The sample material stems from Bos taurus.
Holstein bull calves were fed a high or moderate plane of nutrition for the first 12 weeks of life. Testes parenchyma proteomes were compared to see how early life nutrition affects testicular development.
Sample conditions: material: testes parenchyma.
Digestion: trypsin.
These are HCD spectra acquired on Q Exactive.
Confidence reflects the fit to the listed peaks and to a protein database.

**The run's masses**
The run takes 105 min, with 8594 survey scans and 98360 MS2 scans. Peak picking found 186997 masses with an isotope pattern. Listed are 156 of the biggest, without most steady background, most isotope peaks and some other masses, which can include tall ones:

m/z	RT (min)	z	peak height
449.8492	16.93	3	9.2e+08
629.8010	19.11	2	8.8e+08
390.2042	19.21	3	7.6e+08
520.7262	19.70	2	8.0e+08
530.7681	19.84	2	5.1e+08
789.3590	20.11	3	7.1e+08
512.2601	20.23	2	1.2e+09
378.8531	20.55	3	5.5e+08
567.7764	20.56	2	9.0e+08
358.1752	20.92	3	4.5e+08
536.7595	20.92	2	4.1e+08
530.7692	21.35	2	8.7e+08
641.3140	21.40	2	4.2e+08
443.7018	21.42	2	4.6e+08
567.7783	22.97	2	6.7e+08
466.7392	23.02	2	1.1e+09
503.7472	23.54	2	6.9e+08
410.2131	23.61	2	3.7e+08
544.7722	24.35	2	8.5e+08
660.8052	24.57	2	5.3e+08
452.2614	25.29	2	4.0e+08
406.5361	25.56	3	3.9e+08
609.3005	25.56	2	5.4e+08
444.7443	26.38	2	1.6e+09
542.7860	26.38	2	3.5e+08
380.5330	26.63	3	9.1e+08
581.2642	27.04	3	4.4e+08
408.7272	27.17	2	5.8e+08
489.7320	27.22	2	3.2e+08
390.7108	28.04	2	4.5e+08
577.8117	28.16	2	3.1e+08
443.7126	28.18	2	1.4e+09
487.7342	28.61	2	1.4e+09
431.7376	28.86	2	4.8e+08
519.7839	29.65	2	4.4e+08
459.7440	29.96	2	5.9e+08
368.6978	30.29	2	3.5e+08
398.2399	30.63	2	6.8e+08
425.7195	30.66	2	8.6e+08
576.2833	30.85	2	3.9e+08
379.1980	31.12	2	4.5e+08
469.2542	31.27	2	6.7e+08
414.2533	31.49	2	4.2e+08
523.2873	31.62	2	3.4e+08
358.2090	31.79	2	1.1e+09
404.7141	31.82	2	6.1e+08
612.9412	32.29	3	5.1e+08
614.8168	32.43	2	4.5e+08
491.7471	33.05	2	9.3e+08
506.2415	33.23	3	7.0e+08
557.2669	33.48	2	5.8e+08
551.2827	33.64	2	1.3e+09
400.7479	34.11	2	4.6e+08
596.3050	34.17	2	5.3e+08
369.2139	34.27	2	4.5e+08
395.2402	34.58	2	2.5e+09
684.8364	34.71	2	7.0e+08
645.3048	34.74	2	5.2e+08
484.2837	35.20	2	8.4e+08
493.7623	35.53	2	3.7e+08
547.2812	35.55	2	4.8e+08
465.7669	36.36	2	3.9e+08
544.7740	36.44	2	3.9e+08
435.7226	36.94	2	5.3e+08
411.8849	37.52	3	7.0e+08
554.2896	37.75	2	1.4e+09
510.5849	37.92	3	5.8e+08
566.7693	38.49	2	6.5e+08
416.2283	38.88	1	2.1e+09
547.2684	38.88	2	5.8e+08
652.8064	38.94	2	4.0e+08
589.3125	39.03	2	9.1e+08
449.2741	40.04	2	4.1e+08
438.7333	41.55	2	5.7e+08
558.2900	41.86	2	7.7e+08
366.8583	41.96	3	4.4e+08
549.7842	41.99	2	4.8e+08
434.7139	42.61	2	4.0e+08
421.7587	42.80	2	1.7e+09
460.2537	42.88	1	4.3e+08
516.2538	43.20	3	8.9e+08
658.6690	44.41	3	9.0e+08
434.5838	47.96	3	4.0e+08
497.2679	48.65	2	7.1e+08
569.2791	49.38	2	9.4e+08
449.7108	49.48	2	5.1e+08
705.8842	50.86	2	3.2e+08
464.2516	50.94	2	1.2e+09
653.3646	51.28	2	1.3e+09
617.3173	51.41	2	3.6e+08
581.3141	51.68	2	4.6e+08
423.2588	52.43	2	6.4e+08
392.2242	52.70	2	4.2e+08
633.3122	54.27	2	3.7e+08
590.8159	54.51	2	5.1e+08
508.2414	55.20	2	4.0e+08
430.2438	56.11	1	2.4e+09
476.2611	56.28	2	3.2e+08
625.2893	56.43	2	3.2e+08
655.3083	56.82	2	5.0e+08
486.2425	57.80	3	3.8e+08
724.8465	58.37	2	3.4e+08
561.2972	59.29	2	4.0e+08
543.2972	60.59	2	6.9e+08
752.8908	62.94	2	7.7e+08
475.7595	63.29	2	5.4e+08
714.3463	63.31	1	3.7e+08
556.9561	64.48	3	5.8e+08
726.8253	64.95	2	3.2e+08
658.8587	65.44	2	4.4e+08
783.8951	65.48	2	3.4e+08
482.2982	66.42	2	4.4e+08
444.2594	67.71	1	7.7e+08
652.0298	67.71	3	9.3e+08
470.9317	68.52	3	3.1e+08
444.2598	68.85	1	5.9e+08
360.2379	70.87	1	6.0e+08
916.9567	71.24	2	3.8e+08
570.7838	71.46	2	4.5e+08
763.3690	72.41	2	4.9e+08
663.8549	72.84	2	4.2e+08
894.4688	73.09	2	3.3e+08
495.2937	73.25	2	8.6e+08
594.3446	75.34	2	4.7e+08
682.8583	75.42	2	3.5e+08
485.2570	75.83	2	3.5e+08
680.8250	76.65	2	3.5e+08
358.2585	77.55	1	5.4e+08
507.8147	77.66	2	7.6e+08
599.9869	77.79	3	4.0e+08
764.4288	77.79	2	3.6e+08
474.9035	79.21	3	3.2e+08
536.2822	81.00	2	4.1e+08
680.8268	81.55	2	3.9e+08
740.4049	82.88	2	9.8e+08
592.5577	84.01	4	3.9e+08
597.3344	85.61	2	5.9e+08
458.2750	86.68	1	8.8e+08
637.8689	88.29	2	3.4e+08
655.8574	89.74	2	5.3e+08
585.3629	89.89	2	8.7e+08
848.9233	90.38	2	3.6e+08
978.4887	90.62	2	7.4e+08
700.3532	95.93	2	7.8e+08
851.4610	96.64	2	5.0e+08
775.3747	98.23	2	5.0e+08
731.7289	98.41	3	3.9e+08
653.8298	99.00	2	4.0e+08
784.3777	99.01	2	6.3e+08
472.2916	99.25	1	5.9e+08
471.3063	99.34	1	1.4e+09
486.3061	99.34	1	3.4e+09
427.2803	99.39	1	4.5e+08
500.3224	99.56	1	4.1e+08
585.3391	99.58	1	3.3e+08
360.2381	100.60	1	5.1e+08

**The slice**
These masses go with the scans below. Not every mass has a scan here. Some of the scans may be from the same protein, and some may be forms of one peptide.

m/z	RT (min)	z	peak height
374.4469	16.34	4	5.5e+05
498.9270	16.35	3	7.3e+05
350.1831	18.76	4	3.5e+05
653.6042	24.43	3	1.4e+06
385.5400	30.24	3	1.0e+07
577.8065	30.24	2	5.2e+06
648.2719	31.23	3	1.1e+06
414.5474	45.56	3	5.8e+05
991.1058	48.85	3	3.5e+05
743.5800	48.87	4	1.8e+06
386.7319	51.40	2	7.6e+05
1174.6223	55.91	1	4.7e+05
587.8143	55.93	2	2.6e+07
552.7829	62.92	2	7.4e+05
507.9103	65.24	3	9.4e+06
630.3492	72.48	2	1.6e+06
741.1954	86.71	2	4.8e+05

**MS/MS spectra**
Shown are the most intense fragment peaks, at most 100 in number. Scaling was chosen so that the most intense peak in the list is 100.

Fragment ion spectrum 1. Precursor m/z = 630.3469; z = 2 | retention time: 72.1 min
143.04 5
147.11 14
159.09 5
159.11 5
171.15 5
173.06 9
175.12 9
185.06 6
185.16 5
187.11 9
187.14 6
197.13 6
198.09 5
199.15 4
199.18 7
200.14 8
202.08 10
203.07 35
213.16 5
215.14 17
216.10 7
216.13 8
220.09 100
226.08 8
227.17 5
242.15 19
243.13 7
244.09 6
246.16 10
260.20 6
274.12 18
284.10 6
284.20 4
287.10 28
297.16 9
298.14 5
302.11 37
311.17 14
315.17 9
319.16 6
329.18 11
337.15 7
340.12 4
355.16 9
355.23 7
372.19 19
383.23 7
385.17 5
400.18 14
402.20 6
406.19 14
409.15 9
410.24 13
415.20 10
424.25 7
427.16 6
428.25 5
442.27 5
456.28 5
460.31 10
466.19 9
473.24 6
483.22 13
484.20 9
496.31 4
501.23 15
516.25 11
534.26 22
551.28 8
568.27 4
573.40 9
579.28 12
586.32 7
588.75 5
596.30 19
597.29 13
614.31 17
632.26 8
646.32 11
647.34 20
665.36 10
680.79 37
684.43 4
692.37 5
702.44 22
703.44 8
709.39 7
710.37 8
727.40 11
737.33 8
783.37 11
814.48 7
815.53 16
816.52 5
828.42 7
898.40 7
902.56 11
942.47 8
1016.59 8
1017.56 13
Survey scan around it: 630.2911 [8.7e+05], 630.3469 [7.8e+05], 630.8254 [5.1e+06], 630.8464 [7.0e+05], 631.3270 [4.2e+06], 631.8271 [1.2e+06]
Peptide call: ENNSLEISLIK (high, 90%)
Source protein: NudC domain-containing protein 1 (NUDCD1, E1BLF7)
Annotation: y1 = 147.11 | a2 = 216.10 | b2-H2O = 226.08 | b2 = 244.09 | y2 = 260.20 | b3-H2O = 340.12 | b4-H2O = 427.16 | y4 = 460.31 | y5 = 573.40 | y6-H2O = 684.43 | y6 = 702.44 | y7 = 815.53 | y8 = 902.56 | y9 = 1016.59
Likely also present: DWILPSDYDHAEAEAR, charge 3, m/z 629.96; its peaks: y1 = 175.12 | y2 = 246.16 | b2 = 302.11 | b3 = 415.20 | y6 = 646.32 | y7 = 783.37 | y8 = 898.40

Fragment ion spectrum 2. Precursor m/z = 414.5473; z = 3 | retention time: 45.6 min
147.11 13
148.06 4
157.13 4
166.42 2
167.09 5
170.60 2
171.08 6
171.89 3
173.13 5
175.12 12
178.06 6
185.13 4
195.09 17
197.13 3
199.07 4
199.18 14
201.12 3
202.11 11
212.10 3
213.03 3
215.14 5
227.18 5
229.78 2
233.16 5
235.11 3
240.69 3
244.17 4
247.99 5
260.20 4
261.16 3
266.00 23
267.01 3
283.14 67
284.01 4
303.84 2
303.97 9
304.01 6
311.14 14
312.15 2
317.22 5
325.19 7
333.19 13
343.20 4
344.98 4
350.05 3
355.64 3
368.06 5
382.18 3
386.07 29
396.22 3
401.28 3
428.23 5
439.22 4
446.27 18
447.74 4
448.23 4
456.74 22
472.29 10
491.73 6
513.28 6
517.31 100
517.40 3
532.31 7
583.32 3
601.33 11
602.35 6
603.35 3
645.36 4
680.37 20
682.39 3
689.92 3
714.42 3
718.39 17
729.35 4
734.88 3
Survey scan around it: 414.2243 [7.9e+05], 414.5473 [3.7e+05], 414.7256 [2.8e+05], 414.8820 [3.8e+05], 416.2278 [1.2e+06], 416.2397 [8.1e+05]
Peptide call: ESLGHWSQGLK (high, 90%)
Source protein: Aprataxin (APTX, Q7YRZ2)
Annotation: y1 = 147.11 | b2-H2O = 199.07 | y2 = 260.20 | y3 = 317.22 | y7²⁺ = 428.23 | y8-H2O²⁺ = 447.74 | y8-NH3²⁺ = 448.23 | y8²⁺ = 456.74 | y9²⁺ = 513.28 | y5 = 532.31 | y6 = 718.39
Likely also present: FYALSAR, charge 2, m/z 414.22; its peaks: y1 = 175.12 | b2 = 311.14 | y3 = 333.19 | b3 = 382.18 | y4 = 446.27 | y5 = 517.31 | y6 = 680.37

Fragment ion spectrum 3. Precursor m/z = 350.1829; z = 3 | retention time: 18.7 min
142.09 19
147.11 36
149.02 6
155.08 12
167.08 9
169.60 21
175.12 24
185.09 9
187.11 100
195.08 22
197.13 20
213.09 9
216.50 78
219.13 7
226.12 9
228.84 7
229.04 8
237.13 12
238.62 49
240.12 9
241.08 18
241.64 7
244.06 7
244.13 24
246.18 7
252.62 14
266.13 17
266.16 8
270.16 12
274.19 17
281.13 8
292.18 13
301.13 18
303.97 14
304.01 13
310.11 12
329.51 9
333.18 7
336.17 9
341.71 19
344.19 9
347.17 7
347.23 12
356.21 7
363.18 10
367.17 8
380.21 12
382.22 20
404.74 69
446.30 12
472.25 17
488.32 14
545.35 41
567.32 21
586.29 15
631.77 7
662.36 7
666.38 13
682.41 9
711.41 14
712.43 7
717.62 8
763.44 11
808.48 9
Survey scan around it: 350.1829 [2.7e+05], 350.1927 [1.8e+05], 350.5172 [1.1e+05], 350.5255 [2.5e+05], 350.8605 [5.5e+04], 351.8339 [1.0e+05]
Peptide call: unidentified

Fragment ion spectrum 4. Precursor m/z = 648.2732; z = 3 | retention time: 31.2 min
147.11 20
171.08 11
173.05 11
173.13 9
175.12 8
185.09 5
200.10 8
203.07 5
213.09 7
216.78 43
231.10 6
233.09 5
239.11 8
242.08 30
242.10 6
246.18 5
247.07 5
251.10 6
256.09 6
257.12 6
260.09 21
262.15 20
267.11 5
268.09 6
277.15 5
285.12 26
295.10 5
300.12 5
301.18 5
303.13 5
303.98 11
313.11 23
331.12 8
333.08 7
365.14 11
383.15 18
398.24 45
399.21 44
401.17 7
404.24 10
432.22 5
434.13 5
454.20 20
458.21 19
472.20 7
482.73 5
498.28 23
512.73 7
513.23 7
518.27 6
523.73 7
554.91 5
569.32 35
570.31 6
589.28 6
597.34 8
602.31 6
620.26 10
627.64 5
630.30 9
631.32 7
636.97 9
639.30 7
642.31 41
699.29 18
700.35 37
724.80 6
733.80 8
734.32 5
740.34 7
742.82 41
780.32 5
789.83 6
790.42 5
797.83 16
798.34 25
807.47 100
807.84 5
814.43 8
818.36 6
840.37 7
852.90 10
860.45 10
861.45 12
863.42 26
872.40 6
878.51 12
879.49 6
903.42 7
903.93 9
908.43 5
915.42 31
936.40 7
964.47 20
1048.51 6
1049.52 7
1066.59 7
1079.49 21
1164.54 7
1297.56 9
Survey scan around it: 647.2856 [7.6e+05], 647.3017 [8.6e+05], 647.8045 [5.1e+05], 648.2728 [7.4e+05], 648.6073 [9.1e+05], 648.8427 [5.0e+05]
Peptide call: GDSAQSTGC(+57.02)DTYMAVHSR (very high, 99%)
Source protein: Placenta-specific protein 9 (PLAC9, Q2TBK3)
Annotation: b2 = 173.05 | y1 = 175.12 | b3-H2O = 242.08 | b3 = 260.09 | y2 = 262.15 | a4 = 303.13 | b4-H2O = 313.11 | b4 = 331.12 | int(GC(+57.02)D) = 333.08 | y3 = 399.21 | y7²⁺ = 432.22 | int(TGC(+57.02)D) = 434.13 | y8²⁺ = 482.73 | y4 = 498.28 | y5 = 569.32 | y10²⁺ = 620.26 | y12²⁺ = 699.29 | y6 = 700.35 | y13-H2O²⁺ = 733.80 | y13²⁺ = 742.82 | y14-H2O²⁺ = 797.83 | y14-NH3²⁺ = 798.34 | y7 = 863.42 | y8 = 964.47 | y9 = 1079.49
Likely also present: ETSTAPLAQPPGK, charge 2, m/z 648.84; its peaks: y1 = 147.11 | b2 = 231.10 | y3 = 301.18 | y4 = 398.24 | y6 = 597.34 | y8 = 807.47 | y9 = 878.51 | y11 = 1066.59

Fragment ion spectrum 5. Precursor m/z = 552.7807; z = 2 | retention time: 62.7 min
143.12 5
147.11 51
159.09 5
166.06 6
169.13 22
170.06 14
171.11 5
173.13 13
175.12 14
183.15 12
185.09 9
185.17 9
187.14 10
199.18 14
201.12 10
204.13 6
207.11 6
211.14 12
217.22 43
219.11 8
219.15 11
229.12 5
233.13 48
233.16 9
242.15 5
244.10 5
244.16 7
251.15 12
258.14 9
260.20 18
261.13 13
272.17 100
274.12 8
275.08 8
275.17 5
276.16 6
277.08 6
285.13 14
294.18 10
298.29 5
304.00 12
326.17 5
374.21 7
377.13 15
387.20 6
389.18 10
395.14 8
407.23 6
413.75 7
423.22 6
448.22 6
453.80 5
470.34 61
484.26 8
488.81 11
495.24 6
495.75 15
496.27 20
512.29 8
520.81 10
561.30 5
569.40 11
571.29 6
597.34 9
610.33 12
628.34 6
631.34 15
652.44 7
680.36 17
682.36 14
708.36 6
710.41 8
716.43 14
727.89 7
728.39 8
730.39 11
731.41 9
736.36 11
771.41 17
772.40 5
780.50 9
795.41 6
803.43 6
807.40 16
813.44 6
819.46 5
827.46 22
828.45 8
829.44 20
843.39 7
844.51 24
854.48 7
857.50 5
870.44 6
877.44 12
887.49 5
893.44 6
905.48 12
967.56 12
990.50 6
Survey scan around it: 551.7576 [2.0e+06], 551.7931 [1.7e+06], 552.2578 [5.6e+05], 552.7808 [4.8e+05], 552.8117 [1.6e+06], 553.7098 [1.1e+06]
Peptide call: FSC(+57.02)ILPDPR (very high, 99%)
Source protein: Golgi brefeldin A resistant guanine nucleotide exchange factor 1 (GBF1, A0ABI0NXB0)
Annotation: y1 = 175.12 | a2 = 207.11 | y2 = 272.17 | b3-H2O = 377.13 | y3 = 387.20 | b3 = 395.14 | y4 = 484.26 | y5 = 597.34 | y6 = 710.41 | y7 = 870.44

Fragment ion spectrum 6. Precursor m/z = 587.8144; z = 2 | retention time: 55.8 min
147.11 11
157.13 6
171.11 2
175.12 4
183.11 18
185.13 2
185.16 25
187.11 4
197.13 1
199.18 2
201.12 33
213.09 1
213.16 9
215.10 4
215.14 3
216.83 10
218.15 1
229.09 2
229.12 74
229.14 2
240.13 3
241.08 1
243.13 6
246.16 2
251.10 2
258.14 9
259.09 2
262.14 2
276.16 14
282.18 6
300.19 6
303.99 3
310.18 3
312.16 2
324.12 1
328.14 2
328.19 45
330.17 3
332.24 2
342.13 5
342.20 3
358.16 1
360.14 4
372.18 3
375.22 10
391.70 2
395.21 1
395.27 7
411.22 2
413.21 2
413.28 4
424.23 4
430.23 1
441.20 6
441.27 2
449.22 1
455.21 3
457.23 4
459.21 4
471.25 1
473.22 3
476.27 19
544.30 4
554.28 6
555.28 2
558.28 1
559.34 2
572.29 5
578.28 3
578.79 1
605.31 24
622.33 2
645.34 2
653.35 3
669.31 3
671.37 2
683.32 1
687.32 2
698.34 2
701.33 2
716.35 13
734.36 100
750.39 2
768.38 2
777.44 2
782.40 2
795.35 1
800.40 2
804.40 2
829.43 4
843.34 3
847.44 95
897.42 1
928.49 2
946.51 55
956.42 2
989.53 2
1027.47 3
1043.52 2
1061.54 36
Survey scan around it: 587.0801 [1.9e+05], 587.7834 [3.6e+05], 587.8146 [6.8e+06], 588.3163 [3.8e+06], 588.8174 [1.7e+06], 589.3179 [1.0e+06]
Peptide call: LDVIEETVEK (very high, 99%)
Source protein: Placenta-specific protein 9 (PLAC9, Q2TBK3)
Annotation: y1 = 147.11 | int(VI-CO) = 185.16 | int(DV-CO) = 187.11 | a2 = 201.12 | int(VI) = 213.16 | int(DV) = 215.10 | int(IE-CO) = 215.14 | b2 = 229.12 | int(EE-H2O) = 241.08 | int(IE) = 243.13 | y2-H2O = 258.14 | int(EE) = 259.09 | y2 = 276.16 | a3 = 300.19 | b3-H2O = 310.18 | int(ETV-H2O) = 312.16 | b3 = 328.19 | int(ETV) = 330.17 | int(EET-H2O) = 342.13 | int(VIE) = 342.20 | int(EET) = 360.14 | int(IEE) = 372.18 | y3 = 375.22 | a4 = 413.28 | y7²⁺ = 424.23 | b4 = 441.27 | int(DVIE) = 457.23 | int(EETV) = 459.21 | int(VIEE) = 471.25 | int(IEET) = 473.22 | y4 = 476.27 | y5 = 605.31 | y6-H2O = 716.35 | y6 = 734.36 | b7-H2O = 782.40 | b7 = 800.40 | y7-H2O = 829.43 | y7 = 847.44 | y8-H2O = 928.49 | y8 = 946.51 | y9-H2O = 1043.52 | y9 = 1061.54

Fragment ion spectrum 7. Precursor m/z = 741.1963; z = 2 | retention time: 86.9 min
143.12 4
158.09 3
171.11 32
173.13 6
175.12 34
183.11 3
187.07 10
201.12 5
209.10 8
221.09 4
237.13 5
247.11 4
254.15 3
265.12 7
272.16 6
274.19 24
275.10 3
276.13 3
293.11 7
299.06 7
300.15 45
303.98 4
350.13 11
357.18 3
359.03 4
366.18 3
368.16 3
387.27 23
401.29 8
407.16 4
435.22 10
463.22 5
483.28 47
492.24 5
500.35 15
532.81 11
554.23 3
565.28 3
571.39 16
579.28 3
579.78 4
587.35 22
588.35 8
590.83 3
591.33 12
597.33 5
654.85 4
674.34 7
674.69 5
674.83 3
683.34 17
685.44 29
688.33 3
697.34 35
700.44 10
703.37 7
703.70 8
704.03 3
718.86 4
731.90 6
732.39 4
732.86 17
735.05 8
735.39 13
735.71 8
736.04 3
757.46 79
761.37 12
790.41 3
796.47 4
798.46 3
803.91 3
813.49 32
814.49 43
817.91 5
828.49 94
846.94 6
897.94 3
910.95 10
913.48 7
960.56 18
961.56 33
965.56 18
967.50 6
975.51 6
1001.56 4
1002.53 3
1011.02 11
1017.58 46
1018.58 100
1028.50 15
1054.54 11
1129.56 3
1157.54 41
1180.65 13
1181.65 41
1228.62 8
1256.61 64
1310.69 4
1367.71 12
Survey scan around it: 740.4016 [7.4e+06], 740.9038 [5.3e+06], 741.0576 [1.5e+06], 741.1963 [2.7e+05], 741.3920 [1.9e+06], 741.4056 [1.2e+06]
Peptide call: no reliable match
A peptide near this m/z would explain some peaks: LGEYGFQNALIVR, charge 2, m/z 740.40; its peaks: b2 = 171.11 | y1 = 175.12 | y2 = 274.19 | b3 = 300.15 | y3 = 387.27 | b4 = 463.22 | y4 = 500.35 | y5 = 571.39 | y6 = 685.44 | y7 = 813.49 | y8 = 960.56 | y9 = 1017.58 | y10 = 1180.65

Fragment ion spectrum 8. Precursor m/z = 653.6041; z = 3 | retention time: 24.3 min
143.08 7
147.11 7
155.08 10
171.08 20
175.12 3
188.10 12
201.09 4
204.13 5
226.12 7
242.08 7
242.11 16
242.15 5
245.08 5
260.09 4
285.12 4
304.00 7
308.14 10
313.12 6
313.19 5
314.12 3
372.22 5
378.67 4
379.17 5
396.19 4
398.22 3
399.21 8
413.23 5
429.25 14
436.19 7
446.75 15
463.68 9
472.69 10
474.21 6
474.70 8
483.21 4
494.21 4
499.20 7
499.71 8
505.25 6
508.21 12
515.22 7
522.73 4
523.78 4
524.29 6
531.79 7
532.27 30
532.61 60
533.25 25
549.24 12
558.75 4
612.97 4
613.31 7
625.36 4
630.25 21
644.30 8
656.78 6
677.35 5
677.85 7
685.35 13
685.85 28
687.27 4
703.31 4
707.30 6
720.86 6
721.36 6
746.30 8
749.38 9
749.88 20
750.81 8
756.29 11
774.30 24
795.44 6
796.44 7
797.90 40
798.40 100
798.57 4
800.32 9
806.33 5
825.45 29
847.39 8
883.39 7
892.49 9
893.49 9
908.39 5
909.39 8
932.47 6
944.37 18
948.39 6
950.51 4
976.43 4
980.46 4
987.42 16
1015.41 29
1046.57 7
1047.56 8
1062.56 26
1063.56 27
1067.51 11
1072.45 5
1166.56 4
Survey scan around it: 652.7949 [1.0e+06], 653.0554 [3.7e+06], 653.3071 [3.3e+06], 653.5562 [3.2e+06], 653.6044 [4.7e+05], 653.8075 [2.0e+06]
Compared with scan 4, the neutral mass is about 15.99 Da heavier. Shared peaks include scan 4's b3, y1 and y3. Moved by the same mass, divided by the ion's charge: that scan's y8 to 980.46, y12²⁺ to 707.30, y13²⁺ to 750.81.
Peptide call: GDSAQSTGC(+57.02)DTYM(+15.99)AVHSR (high, 90%)
Source protein: Placenta-specific protein 9 (PLAC9, Q2TBK3)
Annotation: y1 = 175.12 | b3-H2O = 242.08 | b3 = 260.09 | b4-H2O = 313.12 | y3 = 399.21 | y11²⁺ = 656.78 | b8-NH3 = 687.27 | y12²⁺ = 707.30 | y13²⁺ = 750.81 | y14-NH3²⁺ = 806.33 | y8 = 980.46

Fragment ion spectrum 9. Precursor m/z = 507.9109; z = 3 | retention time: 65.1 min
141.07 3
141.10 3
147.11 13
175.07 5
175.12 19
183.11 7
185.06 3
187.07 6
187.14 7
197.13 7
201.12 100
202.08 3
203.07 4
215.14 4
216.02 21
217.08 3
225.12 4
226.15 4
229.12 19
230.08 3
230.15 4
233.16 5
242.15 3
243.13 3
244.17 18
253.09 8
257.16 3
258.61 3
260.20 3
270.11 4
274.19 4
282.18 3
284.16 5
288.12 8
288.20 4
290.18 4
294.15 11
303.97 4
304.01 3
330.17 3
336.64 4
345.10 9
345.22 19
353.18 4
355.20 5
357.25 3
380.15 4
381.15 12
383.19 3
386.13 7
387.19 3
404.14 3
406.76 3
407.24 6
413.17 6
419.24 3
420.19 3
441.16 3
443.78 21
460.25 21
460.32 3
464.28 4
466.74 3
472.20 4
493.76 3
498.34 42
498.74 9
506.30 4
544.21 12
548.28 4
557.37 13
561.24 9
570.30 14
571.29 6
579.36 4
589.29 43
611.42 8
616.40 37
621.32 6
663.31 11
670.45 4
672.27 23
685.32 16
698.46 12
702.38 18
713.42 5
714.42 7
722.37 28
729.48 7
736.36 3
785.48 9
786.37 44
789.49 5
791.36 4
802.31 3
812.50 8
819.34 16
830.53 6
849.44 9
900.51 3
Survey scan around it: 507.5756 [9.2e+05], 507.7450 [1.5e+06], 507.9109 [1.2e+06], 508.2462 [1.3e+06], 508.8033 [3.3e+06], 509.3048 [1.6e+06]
Peptide call: none found
A peptide near this m/z would explain some peaks: DNDLISLPK, charge 2, m/z 507.78; its peaks: y1 = 147.11 | b2 = 230.08 | y2 = 244.17 | b3 = 345.10 | y3 = 357.25 | y5 = 557.37 | y6 = 670.45 | y7 = 785.48

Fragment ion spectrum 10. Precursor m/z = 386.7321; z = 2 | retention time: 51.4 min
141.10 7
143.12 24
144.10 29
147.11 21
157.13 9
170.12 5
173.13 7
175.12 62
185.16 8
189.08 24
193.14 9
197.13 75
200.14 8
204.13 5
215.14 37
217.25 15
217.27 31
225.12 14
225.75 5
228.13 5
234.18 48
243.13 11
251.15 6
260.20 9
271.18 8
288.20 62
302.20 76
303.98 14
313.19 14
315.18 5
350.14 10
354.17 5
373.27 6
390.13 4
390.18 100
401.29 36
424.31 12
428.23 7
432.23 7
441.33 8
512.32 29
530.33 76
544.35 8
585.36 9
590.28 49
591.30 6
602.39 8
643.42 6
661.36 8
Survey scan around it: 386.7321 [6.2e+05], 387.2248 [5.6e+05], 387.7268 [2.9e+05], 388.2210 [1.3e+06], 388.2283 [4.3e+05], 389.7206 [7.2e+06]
Peptide call: no peptide assigned

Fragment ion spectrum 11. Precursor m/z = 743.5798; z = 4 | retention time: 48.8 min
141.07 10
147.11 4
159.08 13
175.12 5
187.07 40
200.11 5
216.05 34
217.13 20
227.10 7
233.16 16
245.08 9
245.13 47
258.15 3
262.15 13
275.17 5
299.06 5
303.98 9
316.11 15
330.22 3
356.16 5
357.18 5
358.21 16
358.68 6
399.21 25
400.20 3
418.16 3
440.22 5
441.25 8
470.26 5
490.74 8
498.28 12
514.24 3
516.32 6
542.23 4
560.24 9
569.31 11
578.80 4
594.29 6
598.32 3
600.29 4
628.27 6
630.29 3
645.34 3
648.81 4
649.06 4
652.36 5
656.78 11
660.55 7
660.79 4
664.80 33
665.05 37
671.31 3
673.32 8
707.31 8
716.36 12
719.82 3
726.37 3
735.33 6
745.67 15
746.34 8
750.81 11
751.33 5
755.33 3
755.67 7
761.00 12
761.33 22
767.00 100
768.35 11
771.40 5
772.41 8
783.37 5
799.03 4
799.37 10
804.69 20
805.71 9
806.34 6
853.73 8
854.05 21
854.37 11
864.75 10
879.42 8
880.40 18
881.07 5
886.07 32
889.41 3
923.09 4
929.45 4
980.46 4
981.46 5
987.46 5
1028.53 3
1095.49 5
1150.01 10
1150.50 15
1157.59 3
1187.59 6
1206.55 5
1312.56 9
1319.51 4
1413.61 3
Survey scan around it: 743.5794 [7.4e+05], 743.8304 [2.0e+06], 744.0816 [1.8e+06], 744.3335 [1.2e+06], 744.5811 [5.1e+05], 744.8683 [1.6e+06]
Compared with scan 8, this peptide measures about 1012.50 Da heavier. The peaks in common include scan 8's y1, y3, y8, y11²⁺, y12²⁺ and y13²⁺.
Peptide call: ADEPFIPSRGDSAQSTGC(+57.02)DTYM(+15.99)AVHSR (very high, 99%)
Source protein: Placenta-specific protein 9 (PLAC9, Q2TBK3)
Annotation: a2 = 159.08 | y1 = 175.12 | b2 = 187.07 | y3²⁺ = 200.11 | int(EP) = 227.10 | int(DE) = 245.08 | y2-NH3 = 245.13 | y2 = 262.15 | b3 = 316.11 | int(PFI) = 358.21 | y6²⁺ = 358.68 | y3 = 399.21 | y7²⁺ = 440.22 | y8²⁺ = 490.74 | y4 = 498.28 | b5-H2O = 542.23 | b5 = 560.24 | y5 = 569.31 | y10²⁺ = 628.27 | y6-CH4SO = 652.36 | y11²⁺ = 656.78 | y24⁴⁺ = 664.80 | y24⁴⁺ 13C = 665.05 | b6 = 673.32 | y12²⁺ = 707.31 | y6 = 716.36 | y13²⁺ = 750.81 | y21³⁺ = 767.00 | y22³⁺ = 804.69 | y14-NH3²⁺ = 806.34 | y23³⁺ = 853.73 | y7 = 879.42 | y24³⁺ = 886.07 | y8 = 980.46 | y9 = 1095.49 | y21²⁺ = 1150.01 | y21²⁺ 13C = 1150.50 | y22²⁺ = 1206.55 | y11 = 1312.56 | y12 = 1413.61

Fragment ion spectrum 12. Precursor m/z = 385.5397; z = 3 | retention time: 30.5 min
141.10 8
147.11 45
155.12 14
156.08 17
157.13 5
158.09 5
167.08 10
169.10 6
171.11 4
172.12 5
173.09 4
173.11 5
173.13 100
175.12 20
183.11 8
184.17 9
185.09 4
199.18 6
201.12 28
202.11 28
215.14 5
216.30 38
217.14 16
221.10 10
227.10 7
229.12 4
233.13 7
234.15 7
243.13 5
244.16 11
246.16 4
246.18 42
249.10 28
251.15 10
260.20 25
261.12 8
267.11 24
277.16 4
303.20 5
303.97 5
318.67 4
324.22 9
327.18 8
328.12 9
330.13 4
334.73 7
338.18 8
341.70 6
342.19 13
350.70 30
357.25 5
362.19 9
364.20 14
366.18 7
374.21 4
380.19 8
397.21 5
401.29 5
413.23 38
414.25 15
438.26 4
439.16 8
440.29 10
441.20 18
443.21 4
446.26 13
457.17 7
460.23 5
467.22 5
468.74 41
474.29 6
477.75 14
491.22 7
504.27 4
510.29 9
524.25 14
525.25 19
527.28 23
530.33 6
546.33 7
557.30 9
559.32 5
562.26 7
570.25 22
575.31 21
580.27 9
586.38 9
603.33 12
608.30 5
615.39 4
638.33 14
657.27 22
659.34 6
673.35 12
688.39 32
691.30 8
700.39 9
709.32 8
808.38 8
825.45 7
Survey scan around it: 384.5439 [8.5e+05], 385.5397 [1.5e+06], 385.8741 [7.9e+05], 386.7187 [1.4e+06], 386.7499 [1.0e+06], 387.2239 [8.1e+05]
Peptide call: TVEHLEAEVK (very high, 99%)
Source protein: Placenta-specific protein 9 (PLAC9, Q2TBK3)
Annotation: y1 = 147.11 | a2 = 173.13 | b2-H2O = 183.11 | b2 = 201.12 | y2 = 246.18 | int(EAE) = 330.13 | int(EHL-H2O) = 362.19 | int(VEH) = 366.18 | int(EHL) = 380.19 | y7²⁺ = 413.23 | y4 = 446.26 | b4 = 467.22 | y8-H2O²⁺ = 468.74 | y8²⁺ = 477.75 | y9²⁺ = 527.28 | y5-H2O = 557.30 | y5 = 575.31 | y6 = 688.39 | y7 = 825.45
Likely also present: APEVDIK, charge 2, m/z 386.22; its peaks: b2 = 169.10 | y2 = 260.20 | b4 = 397.21 | y4 = 474.29 | y5 = 603.33 | y6 = 700.39

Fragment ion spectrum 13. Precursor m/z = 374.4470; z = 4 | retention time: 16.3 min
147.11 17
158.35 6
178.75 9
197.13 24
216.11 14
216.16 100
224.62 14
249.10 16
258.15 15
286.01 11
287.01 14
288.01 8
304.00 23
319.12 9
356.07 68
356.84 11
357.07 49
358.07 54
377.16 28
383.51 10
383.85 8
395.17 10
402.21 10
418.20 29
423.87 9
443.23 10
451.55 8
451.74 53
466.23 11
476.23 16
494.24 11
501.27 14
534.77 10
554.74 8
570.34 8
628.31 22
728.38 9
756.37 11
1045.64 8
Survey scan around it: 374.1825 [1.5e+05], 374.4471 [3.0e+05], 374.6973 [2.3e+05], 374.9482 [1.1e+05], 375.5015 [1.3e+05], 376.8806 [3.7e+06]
Peptide call: EHQVVVRNEEQK (high, 90%)
Source protein: Pinin (PNN, Q3SYT5)
Annotation: y1 = 147.11 | b2-H2O = 249.10 | y2-NH3 = 258.15 | b3-H2O = 377.16 | b3 = 395.17 | y6²⁺ = 402.21 | y7-NH3²⁺ = 443.23 | y7²⁺ = 451.74 | b4-H2O = 476.23 | b4 = 494.24 | y8²⁺ = 501.27

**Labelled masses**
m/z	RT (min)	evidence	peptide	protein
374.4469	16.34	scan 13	EHQVVVRNEEQK	PNN
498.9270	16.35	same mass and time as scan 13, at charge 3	EHQVVVRNEEQK	PNN
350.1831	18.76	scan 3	unassigned	-
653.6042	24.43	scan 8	GDSAQSTGC(+57.02)DTYM(+15.99)AVHSR	PLAC9
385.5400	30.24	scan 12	TVEHLEAEVK	PLAC9
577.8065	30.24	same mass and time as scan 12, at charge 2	TVEHLEAEVK	PLAC9
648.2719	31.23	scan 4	GDSAQSTGC(+57.02)DTYMAVHSR	PLAC9
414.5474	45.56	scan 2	ESLGHWSQGLK	APTX
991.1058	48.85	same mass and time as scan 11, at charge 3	ADEPFIPSRGDSAQSTGC(+57.02)DTYM(+15.99)AVHSR	PLAC9
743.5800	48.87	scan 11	ADEPFIPSRGDSAQSTGC(+57.02)DTYM(+15.99)AVHSR	PLAC9
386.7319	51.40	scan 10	unassigned	-
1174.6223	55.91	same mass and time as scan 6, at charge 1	LDVIEETVEK	PLAC9
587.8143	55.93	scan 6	LDVIEETVEK	PLAC9
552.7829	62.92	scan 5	FSC(+57.02)ILPDPR	GBF1
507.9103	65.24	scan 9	unassigned	-
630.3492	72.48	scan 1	ENNSLEISLIK	NUDCD1
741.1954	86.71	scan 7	unassigned	-

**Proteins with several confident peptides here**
- Scans 4, 6, 8, 11 and 12: 4 peptides of Placenta-specific protein 9 (PLAC9, Q2TBK3). These scans cover residues 22-68 of its 100 residues.